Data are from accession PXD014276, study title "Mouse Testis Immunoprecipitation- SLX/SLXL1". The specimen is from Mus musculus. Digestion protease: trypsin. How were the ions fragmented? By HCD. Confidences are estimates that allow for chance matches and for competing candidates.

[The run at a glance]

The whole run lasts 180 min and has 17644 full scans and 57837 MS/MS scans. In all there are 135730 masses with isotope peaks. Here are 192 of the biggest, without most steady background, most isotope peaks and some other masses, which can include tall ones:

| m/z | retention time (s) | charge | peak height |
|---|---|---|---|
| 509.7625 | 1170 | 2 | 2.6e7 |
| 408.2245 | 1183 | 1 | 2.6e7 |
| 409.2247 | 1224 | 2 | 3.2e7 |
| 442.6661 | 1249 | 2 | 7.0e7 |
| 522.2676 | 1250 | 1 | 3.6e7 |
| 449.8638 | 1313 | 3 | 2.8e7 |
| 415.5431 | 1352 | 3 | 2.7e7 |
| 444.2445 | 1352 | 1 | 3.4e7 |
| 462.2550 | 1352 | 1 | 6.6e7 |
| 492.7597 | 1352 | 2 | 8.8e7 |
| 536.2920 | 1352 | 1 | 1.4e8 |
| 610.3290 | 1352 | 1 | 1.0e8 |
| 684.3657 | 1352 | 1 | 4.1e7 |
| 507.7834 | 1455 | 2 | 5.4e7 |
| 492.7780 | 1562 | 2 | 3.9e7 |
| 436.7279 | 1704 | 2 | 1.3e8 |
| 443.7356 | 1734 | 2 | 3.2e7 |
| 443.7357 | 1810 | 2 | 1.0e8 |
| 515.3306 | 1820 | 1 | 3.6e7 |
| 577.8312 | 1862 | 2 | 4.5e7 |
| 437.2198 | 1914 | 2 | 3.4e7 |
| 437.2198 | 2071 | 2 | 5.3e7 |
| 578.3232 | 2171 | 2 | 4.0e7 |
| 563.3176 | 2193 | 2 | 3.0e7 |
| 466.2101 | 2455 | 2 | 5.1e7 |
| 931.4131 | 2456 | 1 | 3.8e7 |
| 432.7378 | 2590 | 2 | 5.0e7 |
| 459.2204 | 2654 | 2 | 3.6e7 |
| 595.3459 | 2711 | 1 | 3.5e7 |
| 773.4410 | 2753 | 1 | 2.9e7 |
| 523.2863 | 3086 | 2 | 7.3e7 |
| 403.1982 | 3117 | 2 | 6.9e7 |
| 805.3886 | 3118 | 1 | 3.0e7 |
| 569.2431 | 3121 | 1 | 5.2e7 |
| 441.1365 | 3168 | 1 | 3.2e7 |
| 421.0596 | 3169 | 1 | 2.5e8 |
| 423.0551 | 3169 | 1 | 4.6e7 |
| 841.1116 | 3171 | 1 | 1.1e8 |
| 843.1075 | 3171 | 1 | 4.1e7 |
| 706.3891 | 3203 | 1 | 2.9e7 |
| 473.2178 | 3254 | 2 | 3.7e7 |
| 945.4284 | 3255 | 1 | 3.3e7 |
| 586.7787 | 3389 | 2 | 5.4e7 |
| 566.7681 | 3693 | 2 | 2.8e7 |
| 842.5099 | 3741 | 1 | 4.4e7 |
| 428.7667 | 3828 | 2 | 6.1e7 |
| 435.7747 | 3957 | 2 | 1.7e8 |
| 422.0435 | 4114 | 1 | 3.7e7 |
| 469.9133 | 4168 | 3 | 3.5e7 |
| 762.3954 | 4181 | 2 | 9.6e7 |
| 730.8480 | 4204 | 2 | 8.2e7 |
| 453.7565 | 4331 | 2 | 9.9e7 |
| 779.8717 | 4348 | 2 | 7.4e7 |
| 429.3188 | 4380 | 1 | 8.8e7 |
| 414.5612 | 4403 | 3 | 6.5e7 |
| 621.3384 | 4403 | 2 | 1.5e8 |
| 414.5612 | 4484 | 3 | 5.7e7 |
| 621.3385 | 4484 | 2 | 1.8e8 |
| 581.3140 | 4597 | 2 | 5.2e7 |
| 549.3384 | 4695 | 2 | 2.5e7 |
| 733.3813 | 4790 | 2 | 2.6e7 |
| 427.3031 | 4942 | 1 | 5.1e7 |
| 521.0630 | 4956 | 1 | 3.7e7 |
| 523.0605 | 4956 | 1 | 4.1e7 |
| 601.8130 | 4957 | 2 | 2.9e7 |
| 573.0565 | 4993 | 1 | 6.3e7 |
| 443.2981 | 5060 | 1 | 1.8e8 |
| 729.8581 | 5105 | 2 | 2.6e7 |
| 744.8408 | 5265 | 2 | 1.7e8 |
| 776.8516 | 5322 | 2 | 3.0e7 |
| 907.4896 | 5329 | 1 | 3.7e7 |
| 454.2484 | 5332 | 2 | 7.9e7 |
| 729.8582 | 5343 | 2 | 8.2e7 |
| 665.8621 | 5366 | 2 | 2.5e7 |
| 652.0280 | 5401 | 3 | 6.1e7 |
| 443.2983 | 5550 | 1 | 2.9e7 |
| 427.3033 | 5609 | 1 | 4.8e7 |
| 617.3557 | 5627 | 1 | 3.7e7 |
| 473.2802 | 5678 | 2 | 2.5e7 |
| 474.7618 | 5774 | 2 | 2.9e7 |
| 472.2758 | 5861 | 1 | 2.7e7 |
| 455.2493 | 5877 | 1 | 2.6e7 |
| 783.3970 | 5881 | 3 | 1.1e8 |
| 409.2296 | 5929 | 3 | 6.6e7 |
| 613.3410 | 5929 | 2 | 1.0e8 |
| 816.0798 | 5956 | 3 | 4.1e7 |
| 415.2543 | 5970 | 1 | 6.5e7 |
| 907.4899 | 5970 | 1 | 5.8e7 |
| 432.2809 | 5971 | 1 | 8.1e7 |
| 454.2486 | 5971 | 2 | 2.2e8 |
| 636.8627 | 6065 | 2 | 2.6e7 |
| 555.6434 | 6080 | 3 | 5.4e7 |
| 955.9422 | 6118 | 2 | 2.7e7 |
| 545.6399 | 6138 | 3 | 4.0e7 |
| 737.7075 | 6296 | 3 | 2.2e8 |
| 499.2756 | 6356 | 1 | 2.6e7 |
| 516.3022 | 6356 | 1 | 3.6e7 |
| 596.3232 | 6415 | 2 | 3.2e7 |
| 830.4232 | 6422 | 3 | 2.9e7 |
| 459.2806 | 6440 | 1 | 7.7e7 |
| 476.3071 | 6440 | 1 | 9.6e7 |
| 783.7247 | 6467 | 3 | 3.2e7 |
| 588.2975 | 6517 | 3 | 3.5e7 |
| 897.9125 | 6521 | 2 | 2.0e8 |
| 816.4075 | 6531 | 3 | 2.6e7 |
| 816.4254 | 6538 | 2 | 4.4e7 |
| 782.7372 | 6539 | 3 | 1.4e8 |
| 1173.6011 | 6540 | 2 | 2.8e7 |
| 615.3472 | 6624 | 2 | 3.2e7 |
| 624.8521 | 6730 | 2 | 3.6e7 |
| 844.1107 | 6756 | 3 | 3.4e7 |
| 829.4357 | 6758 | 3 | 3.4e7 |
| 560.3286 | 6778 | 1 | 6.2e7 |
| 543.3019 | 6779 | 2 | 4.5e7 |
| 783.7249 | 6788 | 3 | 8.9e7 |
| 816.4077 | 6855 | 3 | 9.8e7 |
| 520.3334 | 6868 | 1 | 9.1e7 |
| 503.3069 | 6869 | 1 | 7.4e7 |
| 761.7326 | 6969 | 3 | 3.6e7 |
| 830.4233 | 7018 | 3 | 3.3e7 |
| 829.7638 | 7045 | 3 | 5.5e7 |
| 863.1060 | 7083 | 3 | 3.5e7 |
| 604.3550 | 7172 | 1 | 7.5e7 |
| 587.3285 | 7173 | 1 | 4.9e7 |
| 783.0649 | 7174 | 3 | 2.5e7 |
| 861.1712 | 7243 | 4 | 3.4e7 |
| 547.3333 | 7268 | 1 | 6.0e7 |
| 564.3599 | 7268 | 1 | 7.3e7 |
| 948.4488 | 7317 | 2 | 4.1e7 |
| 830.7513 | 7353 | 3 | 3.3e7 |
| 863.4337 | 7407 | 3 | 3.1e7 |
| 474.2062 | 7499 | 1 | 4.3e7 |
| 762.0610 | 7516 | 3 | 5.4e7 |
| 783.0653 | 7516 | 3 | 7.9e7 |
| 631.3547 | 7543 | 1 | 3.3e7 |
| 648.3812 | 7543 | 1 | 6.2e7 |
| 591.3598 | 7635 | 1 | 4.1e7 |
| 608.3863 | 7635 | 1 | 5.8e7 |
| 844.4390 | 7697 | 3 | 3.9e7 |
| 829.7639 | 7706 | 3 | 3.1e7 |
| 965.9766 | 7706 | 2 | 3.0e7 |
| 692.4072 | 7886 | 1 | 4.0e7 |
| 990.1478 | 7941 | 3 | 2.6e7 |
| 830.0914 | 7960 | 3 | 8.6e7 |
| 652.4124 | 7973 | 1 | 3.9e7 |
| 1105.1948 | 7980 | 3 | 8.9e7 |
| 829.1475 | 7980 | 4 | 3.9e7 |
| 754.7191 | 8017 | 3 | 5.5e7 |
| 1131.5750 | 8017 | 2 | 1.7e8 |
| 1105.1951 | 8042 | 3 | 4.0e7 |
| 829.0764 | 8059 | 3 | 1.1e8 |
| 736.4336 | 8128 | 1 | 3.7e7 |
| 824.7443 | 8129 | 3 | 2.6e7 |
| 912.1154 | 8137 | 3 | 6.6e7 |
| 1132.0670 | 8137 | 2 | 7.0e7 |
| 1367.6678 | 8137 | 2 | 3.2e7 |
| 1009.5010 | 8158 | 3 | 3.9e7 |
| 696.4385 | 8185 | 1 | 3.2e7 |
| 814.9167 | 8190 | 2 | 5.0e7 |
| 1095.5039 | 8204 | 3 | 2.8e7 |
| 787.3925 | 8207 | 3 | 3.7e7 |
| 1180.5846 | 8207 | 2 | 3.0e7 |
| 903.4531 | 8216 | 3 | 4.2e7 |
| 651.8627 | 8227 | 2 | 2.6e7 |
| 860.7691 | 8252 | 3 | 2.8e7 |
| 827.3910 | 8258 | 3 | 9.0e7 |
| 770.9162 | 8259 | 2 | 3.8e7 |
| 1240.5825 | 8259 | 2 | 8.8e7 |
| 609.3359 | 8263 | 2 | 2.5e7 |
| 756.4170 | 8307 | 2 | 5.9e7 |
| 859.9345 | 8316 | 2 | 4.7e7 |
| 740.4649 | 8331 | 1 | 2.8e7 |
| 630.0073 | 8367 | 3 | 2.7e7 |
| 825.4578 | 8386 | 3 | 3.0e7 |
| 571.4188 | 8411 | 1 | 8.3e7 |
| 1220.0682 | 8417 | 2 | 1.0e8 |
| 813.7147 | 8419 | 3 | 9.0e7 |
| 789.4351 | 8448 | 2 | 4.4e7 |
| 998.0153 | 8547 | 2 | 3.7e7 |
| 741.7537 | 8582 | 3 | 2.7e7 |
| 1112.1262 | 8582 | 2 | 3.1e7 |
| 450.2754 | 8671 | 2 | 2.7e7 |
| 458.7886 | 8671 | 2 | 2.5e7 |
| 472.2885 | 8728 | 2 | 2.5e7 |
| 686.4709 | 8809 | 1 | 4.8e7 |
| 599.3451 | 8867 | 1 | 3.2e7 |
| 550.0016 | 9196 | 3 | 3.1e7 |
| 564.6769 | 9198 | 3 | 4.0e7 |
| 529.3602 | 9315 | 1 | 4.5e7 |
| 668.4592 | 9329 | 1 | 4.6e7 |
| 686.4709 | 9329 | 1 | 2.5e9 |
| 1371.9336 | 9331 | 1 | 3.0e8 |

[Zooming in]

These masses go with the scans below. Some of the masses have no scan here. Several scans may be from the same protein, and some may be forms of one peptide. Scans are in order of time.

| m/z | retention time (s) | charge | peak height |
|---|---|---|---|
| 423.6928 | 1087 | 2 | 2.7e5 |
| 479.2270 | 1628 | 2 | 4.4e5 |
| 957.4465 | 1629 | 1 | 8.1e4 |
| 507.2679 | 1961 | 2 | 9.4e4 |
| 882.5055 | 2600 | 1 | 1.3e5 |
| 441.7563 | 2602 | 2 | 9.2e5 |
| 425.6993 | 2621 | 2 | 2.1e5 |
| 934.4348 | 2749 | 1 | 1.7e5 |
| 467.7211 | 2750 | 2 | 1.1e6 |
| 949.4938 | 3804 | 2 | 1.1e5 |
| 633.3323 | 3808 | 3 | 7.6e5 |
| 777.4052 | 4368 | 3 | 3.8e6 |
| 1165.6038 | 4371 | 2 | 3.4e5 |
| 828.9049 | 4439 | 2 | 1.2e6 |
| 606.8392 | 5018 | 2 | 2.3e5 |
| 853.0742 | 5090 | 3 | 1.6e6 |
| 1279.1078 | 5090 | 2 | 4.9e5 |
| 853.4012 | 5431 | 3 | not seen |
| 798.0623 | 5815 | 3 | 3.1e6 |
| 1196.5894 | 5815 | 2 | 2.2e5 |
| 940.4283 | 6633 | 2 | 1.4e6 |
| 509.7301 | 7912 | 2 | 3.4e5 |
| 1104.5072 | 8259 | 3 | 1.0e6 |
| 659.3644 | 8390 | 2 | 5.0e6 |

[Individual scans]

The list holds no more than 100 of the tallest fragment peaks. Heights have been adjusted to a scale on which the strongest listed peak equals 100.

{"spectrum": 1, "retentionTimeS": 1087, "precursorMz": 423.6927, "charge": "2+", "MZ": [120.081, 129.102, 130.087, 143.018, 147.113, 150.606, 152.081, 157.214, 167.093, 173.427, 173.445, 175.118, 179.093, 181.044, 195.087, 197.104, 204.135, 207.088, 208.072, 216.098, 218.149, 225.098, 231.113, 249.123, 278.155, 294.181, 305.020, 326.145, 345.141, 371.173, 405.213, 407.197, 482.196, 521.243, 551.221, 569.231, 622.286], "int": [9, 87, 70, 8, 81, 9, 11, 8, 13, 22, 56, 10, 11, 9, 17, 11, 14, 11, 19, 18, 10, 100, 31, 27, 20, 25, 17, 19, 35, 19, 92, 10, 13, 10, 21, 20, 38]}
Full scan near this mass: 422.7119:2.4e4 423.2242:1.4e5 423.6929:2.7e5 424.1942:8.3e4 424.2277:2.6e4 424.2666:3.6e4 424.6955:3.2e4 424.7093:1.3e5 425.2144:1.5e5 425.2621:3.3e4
Labelled peaks:
| m/z | ion |
|---|---|
| 147.113 | y1+ |
| 278.155 | y2+ |
| 407.197 | y3+ |
| 521.243 | y4+ |
| 622.286 | y5+ |
| 225.098 | b2+ |
| 326.145 | b3+ |
| 569.231 | b5+ |
| 129.102 | y1-H2O+ |
| 130.087 | y1-NH3+ |
| 371.173 | y6-H2O++ |
| 207.088 | b2-H2O+ |
| 551.221 | b5-H2O+ |
| 197.104 | a2+ |
| 216.098 | internal TN |
| 345.141 | internal TNE |
| 482.196 | internal HTNE |
Putative IDs: {"SHTNEMK": 0.99}

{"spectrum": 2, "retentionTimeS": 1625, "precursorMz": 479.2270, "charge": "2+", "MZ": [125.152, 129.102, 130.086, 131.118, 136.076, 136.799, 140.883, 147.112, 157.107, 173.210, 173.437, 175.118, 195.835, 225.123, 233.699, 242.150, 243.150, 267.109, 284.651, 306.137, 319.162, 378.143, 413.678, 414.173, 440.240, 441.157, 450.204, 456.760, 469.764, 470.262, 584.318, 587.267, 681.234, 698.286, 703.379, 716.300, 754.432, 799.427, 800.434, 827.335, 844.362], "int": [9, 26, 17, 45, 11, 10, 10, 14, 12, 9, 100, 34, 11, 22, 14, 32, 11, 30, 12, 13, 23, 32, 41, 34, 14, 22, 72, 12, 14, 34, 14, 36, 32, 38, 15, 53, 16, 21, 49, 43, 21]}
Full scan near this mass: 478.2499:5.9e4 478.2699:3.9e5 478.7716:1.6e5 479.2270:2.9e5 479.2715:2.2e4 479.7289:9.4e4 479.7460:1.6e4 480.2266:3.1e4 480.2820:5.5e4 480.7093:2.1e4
Labelled peaks:
| m/z | ion |
|---|---|
| 147.112 | y1+ |
| 319.162 | y3+ |
| 450.204 | y4+ |
| 587.267 | y5+ |
| 716.300 | y6+ |
| 844.362 | y7+ |
| 242.150 | b2+ |
| 129.102 | y1-H2O+ |
| 130.086 | y1-NH3+ |
| 698.286 | y6-H2O+ |
| 827.335 | y7-NH3+ |
| 413.678 | y7-H2O++ |
| 414.173 | y7-NH3++ |
| 225.123 | b2-NH3+ |
| 267.109 | internal EH |
| 441.157 | internal HMGD |
Putative IDs: {"LQEHMGDK": 0.99}

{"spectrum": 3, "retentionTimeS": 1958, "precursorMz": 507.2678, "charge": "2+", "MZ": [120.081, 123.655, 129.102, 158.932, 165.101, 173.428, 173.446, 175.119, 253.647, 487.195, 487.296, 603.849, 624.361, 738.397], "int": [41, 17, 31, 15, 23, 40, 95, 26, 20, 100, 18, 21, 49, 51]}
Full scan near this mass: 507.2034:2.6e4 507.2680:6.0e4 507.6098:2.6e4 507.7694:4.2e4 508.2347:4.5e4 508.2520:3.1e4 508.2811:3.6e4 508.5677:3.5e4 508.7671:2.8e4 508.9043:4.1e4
Labelled peaks:
| m/z | ion |
|---|---|
| 175.119 | y1+ |
| 487.296 | y4+ |
| 624.361 | y5+ |
| 738.397 | y6+ |
| 120.081 | imm(F) |
Putative IDs: {"FQNHQLAR": 0.99}

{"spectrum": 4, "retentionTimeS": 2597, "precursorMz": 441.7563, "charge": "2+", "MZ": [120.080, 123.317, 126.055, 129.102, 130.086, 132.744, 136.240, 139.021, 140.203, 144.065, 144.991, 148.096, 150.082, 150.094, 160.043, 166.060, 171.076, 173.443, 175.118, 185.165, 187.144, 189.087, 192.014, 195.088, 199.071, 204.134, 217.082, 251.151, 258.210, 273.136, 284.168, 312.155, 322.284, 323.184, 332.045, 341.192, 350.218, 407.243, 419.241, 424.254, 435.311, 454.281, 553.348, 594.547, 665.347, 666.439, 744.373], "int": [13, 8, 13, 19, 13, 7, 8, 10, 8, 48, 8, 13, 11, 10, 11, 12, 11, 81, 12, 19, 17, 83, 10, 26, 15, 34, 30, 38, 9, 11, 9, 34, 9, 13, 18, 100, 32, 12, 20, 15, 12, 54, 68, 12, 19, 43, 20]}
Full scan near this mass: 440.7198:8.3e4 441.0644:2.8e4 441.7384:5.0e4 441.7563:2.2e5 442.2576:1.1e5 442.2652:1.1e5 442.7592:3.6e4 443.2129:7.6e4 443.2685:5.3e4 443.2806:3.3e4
Labelled peaks:
| m/z | ion |
|---|---|
| 204.134 | y2+ |
| 341.192 | y3+ |
| 454.281 | y4+ |
| 553.348 | y5+ |
| 666.439 | y6+ |
| 217.082 | b2+ |
| 129.102 | y1-H2O+ |
| 130.086 | y1-NH3+ |
| 323.184 | y3-H2O+ |
| 199.071 | b2-H2O+ |
| 312.155 | b3-H2O+ |
| 189.087 | a2+ |
| 195.088 | internal HG |
| 251.151 | internal LH |
| 350.218 | internal VLH |
| 407.243 | internal VLHG |
Putative IDs: {"DTLVLHGK": 0.99}

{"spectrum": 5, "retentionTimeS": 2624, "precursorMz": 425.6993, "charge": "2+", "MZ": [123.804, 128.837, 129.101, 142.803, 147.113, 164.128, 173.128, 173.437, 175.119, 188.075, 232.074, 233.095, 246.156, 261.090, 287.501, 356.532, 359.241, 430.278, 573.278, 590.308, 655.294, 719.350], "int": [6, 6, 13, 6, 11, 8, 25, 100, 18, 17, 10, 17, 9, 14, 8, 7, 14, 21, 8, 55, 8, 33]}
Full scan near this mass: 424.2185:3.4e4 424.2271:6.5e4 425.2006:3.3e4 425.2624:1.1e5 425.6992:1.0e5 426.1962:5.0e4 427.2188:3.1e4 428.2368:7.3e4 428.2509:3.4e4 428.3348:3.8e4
Labelled peaks:
| m/z | ion |
|---|---|
| 175.119 | y1+ |
| 246.156 | y2+ |
| 359.241 | y3+ |
| 430.278 | y4+ |
| 590.308 | y5+ |
| 719.350 | y6+ |
| 261.090 | b2+ |
| 573.278 | y5-NH3+ |
| 233.095 | a2+ |
| 232.074 | internal C[Carbamidomethyl]A |
Putative IDs: {"MEC[Carbamidomethyl]ALAR": 0.99}

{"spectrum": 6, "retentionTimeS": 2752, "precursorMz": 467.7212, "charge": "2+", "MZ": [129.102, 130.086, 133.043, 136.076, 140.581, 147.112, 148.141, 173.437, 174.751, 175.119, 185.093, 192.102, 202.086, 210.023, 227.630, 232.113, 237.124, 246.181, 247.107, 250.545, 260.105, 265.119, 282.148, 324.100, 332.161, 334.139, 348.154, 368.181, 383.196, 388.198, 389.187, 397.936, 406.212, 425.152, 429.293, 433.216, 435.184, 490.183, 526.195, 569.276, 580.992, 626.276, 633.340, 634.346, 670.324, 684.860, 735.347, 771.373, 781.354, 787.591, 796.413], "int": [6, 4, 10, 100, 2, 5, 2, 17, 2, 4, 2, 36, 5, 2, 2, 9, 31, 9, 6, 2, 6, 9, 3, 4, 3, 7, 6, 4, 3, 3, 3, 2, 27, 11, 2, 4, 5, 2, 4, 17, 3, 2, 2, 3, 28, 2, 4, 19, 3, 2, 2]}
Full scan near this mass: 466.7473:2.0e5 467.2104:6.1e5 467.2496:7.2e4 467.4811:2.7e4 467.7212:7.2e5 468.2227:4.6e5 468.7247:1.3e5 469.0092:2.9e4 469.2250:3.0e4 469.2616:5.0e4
Labelled peaks:
| m/z | ion |
|---|---|
| 147.112 | y1+ |
| 246.181 | y2+ |
| 406.212 | y3+ |
| 569.276 | y4+ |
| 670.324 | y5+ |
| 771.373 | y6+ |
| 265.119 | b2+ |
| 129.102 | y1-H2O+ |
| 130.086 | y1-NH3+ |
| 389.187 | y3-NH3+ |
| 247.107 | b2-H2O+ |
| 348.154 | b3-H2O+ |
| 237.124 | a2+ |
| 232.113 | internal C[Carbamidomethyl]V-CO |
| 260.105 | internal C[Carbamidomethyl]V |
| 324.100 | internal YC[Carbamidomethyl] |
| 425.152 | internal TYC[Carbamidomethyl] |
| 526.195 | internal TTYC[Carbamidomethyl] |
| 133.043 | imm(C(cam)) |
| 136.076 | imm(Y) |
Putative IDs: {"YTTYC[Carbamidomethyl]VK": 0.99}

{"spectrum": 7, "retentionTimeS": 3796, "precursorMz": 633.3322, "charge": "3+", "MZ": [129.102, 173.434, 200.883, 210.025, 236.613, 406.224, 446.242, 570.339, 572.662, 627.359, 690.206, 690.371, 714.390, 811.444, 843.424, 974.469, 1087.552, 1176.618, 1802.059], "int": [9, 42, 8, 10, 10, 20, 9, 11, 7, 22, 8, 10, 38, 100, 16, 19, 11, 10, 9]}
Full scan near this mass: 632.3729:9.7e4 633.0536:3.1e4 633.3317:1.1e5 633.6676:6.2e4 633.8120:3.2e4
Labelled peaks:
| m/z | ion |
|---|---|
| 570.339 | y5+ |
| 627.359 | y6+ |
| 811.444 | y8+ |
| 406.224 | y8++ |
| 714.390 | b6+ |
| 843.424 | b7+ |
| 974.469 | b8+ |
| 1087.552 | b9+ |
Putative IDs: {"LKQSQEEMLPSGPAVQR": 0.90}

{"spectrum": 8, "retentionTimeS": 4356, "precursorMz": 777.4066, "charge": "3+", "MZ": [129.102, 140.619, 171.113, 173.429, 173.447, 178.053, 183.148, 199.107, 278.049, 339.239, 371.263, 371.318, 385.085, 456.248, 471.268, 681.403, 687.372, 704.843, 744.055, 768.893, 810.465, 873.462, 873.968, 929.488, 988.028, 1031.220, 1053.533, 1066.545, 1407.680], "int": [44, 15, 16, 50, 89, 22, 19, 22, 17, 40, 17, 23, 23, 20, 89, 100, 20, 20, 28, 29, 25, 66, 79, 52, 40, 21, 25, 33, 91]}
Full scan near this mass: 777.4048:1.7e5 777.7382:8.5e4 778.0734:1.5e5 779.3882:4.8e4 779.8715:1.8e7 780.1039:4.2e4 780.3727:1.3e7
Labelled peaks:
| m/z | ion |
|---|---|
| 471.268 | y4+ |
| 681.403 | y6+ |
| 1053.533 | y9+ |
| 1407.680 | y12+ |
| 873.462 | y15++ |
| 1066.545 | y19++ |
| 199.107 | b2+ |
| 456.248 | b5+ |
| 171.113 | a2+ |
| 339.239 | internal PLK |
| 873.968 | y15++ M+1 |
Putative IDs: {"TPSAVEPLKPQEEDQPIPAQR": 0.90}

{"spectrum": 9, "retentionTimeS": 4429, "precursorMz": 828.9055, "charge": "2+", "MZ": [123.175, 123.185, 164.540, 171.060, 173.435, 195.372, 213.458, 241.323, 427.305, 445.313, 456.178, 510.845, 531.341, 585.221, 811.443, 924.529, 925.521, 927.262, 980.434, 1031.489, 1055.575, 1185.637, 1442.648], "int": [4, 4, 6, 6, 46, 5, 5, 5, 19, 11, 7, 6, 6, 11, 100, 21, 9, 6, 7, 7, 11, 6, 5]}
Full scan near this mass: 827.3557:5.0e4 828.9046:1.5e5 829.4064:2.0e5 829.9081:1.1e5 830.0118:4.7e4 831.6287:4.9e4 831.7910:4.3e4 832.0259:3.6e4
Labelled peaks:
| m/z | ion |
|---|---|
| 811.443 | y8+ |
| 924.529 | y9+ |
| 1055.575 | y10+ |
| 456.178 | b4-NH3+ |
| 585.221 | b5-NH3+ |
Putative IDs: {"QSQEEMLPSGPAVQR": 0.60}

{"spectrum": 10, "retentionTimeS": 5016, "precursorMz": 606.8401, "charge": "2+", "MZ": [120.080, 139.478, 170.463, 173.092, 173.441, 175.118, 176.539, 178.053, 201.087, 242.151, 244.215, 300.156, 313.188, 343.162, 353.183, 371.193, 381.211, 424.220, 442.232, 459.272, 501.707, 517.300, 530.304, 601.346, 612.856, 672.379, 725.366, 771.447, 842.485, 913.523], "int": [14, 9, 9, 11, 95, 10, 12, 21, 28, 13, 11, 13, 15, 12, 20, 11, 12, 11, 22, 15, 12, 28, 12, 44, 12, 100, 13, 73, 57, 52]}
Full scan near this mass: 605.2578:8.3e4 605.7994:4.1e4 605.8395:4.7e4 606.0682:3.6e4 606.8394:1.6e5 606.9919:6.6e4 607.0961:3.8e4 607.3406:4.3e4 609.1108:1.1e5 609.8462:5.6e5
Labelled peaks:
| m/z | ion |
|---|---|
| 175.118 | y1+ |
| 459.272 | y5+ |
| 530.304 | y6+ |
| 601.346 | y7+ |
| 672.379 | y8+ |
| 771.447 | y9+ |
| 842.485 | y10+ |
| 913.523 | y11+ |
| 201.087 | b2+ |
| 300.156 | b3+ |
| 371.193 | b4+ |
| 442.232 | b5+ |
| 353.183 | b4-H2O+ |
| 424.220 | b5-H2O+ |
| 173.092 | a2+ |
| 242.151 | internal AVA |
| 313.188 | internal AVAA |
Putative IDs: {"EAVAAVAAAAAAAR": 0.99}

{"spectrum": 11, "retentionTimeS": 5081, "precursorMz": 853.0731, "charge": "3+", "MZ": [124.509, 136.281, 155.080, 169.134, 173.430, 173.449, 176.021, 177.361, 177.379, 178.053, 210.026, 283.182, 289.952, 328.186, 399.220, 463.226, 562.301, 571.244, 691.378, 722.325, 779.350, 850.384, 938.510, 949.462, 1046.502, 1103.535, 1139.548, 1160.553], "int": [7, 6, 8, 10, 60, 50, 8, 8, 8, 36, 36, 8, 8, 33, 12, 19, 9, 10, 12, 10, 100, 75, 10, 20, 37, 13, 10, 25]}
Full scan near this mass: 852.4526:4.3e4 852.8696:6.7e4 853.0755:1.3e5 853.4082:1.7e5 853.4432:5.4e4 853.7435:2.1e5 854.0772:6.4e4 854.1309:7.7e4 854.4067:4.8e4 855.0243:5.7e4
Labelled peaks:
| m/z | ion |
|---|---|
| 463.226 | y4+ |
| 562.301 | y5+ |
| 722.325 | y6+ |
| 779.350 | y7+ |
| 850.384 | y8+ |
| 949.462 | y9+ |
| 1046.502 | y10+ |
| 1103.535 | y11+ |
| 1160.553 | y12+ |
| 328.186 | b3+ |
| 155.080 | internal GP |
Putative IDs: {"VDIIATQQNDGNQGGPVAGC[Carbamidomethyl]VNSSR": 0.90}

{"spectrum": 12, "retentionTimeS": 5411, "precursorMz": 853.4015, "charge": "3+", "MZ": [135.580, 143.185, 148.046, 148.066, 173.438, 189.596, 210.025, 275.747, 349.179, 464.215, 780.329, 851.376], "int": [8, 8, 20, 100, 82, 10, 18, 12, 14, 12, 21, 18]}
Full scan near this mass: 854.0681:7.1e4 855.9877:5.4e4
Against scan 11, the neutral mass is about 0.99 Da heavier. Moved by the same mass: that scan's y4+ to 464.215, y7+ to 780.329, y8+ to 851.376.
Labelled peaks:
| m/z | ion |
|---|---|
| 349.179 | y3+ |
| 464.215 | y4+ |
| 780.329 | y7+ |
| 851.376 | y8+ |
Putative IDs: {"VDIIATQQNDGNQGGPVAGC[Carbamidomethyl]VN[Deamidated]SSR": 0.60}

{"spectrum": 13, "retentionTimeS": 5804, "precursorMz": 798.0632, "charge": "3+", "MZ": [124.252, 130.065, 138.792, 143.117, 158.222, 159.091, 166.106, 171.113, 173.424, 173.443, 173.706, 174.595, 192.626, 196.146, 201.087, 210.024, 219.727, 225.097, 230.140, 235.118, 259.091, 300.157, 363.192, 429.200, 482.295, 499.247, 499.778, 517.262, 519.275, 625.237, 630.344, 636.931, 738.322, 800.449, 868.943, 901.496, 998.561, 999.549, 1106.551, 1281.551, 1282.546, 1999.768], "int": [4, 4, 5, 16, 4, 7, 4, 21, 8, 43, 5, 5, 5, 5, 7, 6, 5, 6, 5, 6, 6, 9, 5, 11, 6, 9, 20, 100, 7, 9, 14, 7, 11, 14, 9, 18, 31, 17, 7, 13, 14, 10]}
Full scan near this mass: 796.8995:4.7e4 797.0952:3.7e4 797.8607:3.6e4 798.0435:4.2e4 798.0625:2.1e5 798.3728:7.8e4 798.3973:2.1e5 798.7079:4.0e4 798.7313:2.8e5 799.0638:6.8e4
Labelled peaks:
| m/z | ion |
|---|---|
| 363.192 | y3+ |
| 517.262 | y5+ |
| 630.344 | y6+ |
| 800.449 | y8+ |
| 901.496 | y9+ |
| 998.561 | y10+ |
| 499.778 | y10++ |
| 171.113 | b2+ |
| 300.157 | b3+ |
| 429.200 | b4+ |
| 1281.551 | b11+ |
| 499.247 | y5-H2O+ |
| 143.117 | a2+ |
| 201.087 | internal AE |
| 235.118 | internal PH |
| 259.091 | internal EE |
| 482.295 | internal PTGII |
| 625.237 | internal PHC[Carbamidomethyl]TE |
| 738.322 | internal PHC[Carbamidomethyl]TEL |
| 1282.546 | b11+ M+1 |
Putative IDs: {"VAEEVEPHC[Carbamidomethyl]TELPTGIIPGSEK": 0.90}

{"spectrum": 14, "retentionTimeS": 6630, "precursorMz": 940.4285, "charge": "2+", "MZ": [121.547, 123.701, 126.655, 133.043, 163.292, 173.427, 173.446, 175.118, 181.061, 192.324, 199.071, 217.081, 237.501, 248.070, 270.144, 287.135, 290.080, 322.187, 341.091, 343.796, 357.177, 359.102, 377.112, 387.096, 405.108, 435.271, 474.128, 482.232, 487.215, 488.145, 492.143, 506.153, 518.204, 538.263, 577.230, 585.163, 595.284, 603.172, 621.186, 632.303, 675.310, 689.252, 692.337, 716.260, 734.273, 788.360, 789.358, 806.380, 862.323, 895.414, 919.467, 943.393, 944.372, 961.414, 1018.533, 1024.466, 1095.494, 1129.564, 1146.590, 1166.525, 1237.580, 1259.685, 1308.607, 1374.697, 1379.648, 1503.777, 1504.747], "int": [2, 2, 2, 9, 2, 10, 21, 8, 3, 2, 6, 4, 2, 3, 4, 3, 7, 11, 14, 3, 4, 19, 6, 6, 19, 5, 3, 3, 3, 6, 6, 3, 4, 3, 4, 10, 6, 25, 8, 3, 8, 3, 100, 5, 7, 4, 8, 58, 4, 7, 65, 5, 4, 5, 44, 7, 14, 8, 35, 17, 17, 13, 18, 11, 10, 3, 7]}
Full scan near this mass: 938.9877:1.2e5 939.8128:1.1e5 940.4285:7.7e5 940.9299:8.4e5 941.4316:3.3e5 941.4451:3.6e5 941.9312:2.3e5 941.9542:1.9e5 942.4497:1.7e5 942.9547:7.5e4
Labelled peaks:
| m/z | ion |
|---|---|
| 175.118 | y1+ |
| 322.187 | y2+ |
| 538.263 | y4+ |
| 595.284 | y5+ |
| 692.337 | y6+ |
| 806.380 | y7+ |
| 919.467 | y8+ |
| 1018.533 | y9+ |
| 1146.590 | y10+ |
| 1259.685 | y11+ |
| 1374.697 | y12+ |
| 217.081 | b2+ |
| 377.112 | b3+ |
| 506.153 | b4+ |
| 621.186 | b5+ |
| 734.273 | b6+ |
| 862.323 | b7+ |
| 675.310 | y6-NH3+ |
| 788.360 | y7-H2O+ |
| 789.358 | y7-NH3+ |
| 1129.564 | y10-NH3+ |
| 199.071 | b2-H2O+ |
| 359.102 | b3-H2O+ |
| 488.145 | b4-H2O+ |
| 603.172 | b5-H2O+ |
| 716.260 | b6-H2O+ |
| 943.393 | b8-H2O+ |
| 944.372 | b8-NH3+ |
| 248.070 | internal SC[Carbamidomethyl] |
| 290.080 | internal C[Carbamidomethyl]E |
| 357.177 | internal DLQ |
| 387.096 | internal C[Carbamidomethyl]ED-H2O |
| 405.108 | internal C[Carbamidomethyl]ED |
| 492.143 | internal SC[Carbamidomethyl]ED |
| 133.043 | imm(C(cam)) |
Putative IDs: {"ESC[Carbamidomethyl]EDLQVLNPGSEFR": 0.99}

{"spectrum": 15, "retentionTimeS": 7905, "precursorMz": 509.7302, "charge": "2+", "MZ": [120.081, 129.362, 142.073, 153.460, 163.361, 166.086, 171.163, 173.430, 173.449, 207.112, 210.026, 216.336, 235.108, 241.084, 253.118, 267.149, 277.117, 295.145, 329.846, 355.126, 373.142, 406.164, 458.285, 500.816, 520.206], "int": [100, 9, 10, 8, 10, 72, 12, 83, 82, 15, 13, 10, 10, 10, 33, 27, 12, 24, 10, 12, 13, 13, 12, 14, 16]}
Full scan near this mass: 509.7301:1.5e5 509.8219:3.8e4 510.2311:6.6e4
Labelled peaks:
| m/z | ion |
|---|---|
| 166.086 | y1+ |
| 253.118 | y2+ |
| 295.145 | b2+ |
| 235.108 | y2-H2O+ |
| 267.149 | a2+ |
| 277.117 | internal FE |
| 406.164 | internal FEE |
| 520.206 | internal FEEN |
| 120.081 | imm(F) |
Putative IDs: {"FFEENVSF": 0.90}

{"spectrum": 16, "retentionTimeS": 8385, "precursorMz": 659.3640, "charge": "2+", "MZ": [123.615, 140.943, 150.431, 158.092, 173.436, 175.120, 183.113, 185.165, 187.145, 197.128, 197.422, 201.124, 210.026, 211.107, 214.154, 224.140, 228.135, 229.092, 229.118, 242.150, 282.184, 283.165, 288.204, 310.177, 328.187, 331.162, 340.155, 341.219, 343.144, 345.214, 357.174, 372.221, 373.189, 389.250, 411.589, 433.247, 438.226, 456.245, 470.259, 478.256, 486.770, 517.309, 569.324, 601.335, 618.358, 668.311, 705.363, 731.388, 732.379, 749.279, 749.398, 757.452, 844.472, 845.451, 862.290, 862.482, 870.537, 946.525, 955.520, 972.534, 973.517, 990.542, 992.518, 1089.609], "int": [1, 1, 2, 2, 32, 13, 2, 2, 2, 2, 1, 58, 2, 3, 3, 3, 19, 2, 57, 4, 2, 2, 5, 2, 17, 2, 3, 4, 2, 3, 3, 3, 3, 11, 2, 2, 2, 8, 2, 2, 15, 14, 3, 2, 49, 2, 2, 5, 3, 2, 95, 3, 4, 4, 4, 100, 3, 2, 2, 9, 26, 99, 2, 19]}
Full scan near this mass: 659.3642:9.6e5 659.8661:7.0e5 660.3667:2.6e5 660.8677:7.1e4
Labelled peaks:
| m/z | ion |
|---|---|
| 175.120 | y1+ |
| 288.204 | y2+ |
| 389.250 | y3+ |
| 517.309 | y4+ |
| 618.358 | y5+ |
| 749.398 | y6+ |
| 862.482 | y7+ |
| 990.542 | y8+ |
| 1089.609 | y9+ |
| 229.118 | b2+ |
| 328.187 | b3+ |
| 456.245 | b4+ |
| 569.324 | b5+ |
| 158.092 | y1-NH3+ |
| 372.221 | y3-NH3+ |
| 601.335 | y5-NH3+ |
| 731.388 | y6-H2O+ |
| 732.379 | y6-NH3+ |
| 844.472 | y7-H2O+ |
| 845.451 | y7-NH3+ |
| 972.534 | y8-H2O+ |
| 973.517 | y8-NH3+ |
| 486.770 | y8-H2O++ |
| 211.107 | b2-H2O+ |
| 310.177 | b3-H2O+ |
| 201.124 | a2+ |
| 214.154 | internal QL-CO |
| 228.135 | internal VQ |
| 242.150 | internal QL |
| 331.162 | internal TQT |
| 341.219 | internal LVQ |
| 373.189 | internal QLM |
Putative IDs: {"DLVQLMTQTLR": 0.99}

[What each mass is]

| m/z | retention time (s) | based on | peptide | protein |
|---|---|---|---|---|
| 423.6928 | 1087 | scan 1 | SHTNEMK | Nek4 |
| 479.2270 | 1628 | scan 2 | LQEHMGDK | Nek4 |
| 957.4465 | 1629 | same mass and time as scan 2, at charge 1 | LQEHMGDK | Nek4 |
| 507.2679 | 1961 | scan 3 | FQNHQLAR | Aard |
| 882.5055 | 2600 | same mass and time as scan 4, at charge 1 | DTLVLHGK | Nek4 |
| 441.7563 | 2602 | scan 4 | DTLVLHGK | Nek4 |
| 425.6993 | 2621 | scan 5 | MEC[Carbamidomethyl]ALAR | Aard |
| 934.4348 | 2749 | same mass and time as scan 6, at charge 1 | YTTYC[Carbamidomethyl]VK | Nek4 |
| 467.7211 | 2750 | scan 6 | YTTYC[Carbamidomethyl]VK | Nek4 |
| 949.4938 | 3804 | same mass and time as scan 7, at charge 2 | LKQSQEEMLPSGPAVQR | Nek4 |
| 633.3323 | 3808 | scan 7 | LKQSQEEMLPSGPAVQR | Nek4 |
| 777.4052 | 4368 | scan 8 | TPSAVEPLKPQEEDQPIPAQR | Nek4 |
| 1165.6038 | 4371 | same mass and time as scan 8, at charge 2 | TPSAVEPLKPQEEDQPIPAQR | Nek4 |
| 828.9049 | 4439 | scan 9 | QSQEEMLPSGPAVQR (uncertain) | Nek4, if the peptide is right |
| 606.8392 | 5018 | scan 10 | EAVAAVAAAAAAAR | Aard |
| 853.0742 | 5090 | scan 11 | VDIIATQQNDGNQGGPVAGC[Carbamidomethyl]VNSSR | Nek4 |
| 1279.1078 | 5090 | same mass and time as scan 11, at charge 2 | VDIIATQQNDGNQGGPVAGC[Carbamidomethyl]VNSSR | Nek4 |
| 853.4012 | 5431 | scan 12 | VDIIATQQNDGNQGGPVAGC[Carbamidomethyl]VN[Deamidated]SSR (uncertain) | Nek4, if the peptide is right |
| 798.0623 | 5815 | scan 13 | VAEEVEPHC[Carbamidomethyl]TELPTGIIPGSEK | Nek4 |
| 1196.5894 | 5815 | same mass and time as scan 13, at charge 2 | VAEEVEPHC[Carbamidomethyl]TELPTGIIPGSEK | Nek4 |
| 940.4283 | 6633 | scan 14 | ESC[Carbamidomethyl]EDLQVLNPGSEFR | Nek4 |
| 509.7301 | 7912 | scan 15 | FFEENVSF | Nek4 |
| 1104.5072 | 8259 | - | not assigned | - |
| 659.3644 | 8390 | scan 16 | DLVQLMTQTLR | Nek4 |

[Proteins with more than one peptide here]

- Scans 1, 2, 4, 6, 7, 8, 11, 13, 14, 15 and 16: 11 peptides of Serine/threonine-protein kinase Nek4 (Nek4, Q9Z1J2). These scans cover residues 521-545, 565-602, 652-669, 674-689, 696-725, 765-779 and 785-792 of its 792 residues. Scans 9 and 12 may belong here too.
- Scans 3, 5 and 10: 3 peptides of Alanine- and arginine-rich domain-containing protein (Aard, Q811W1). These scans cover residues 84-97, 105-111 and 121-128 of its 167 residues.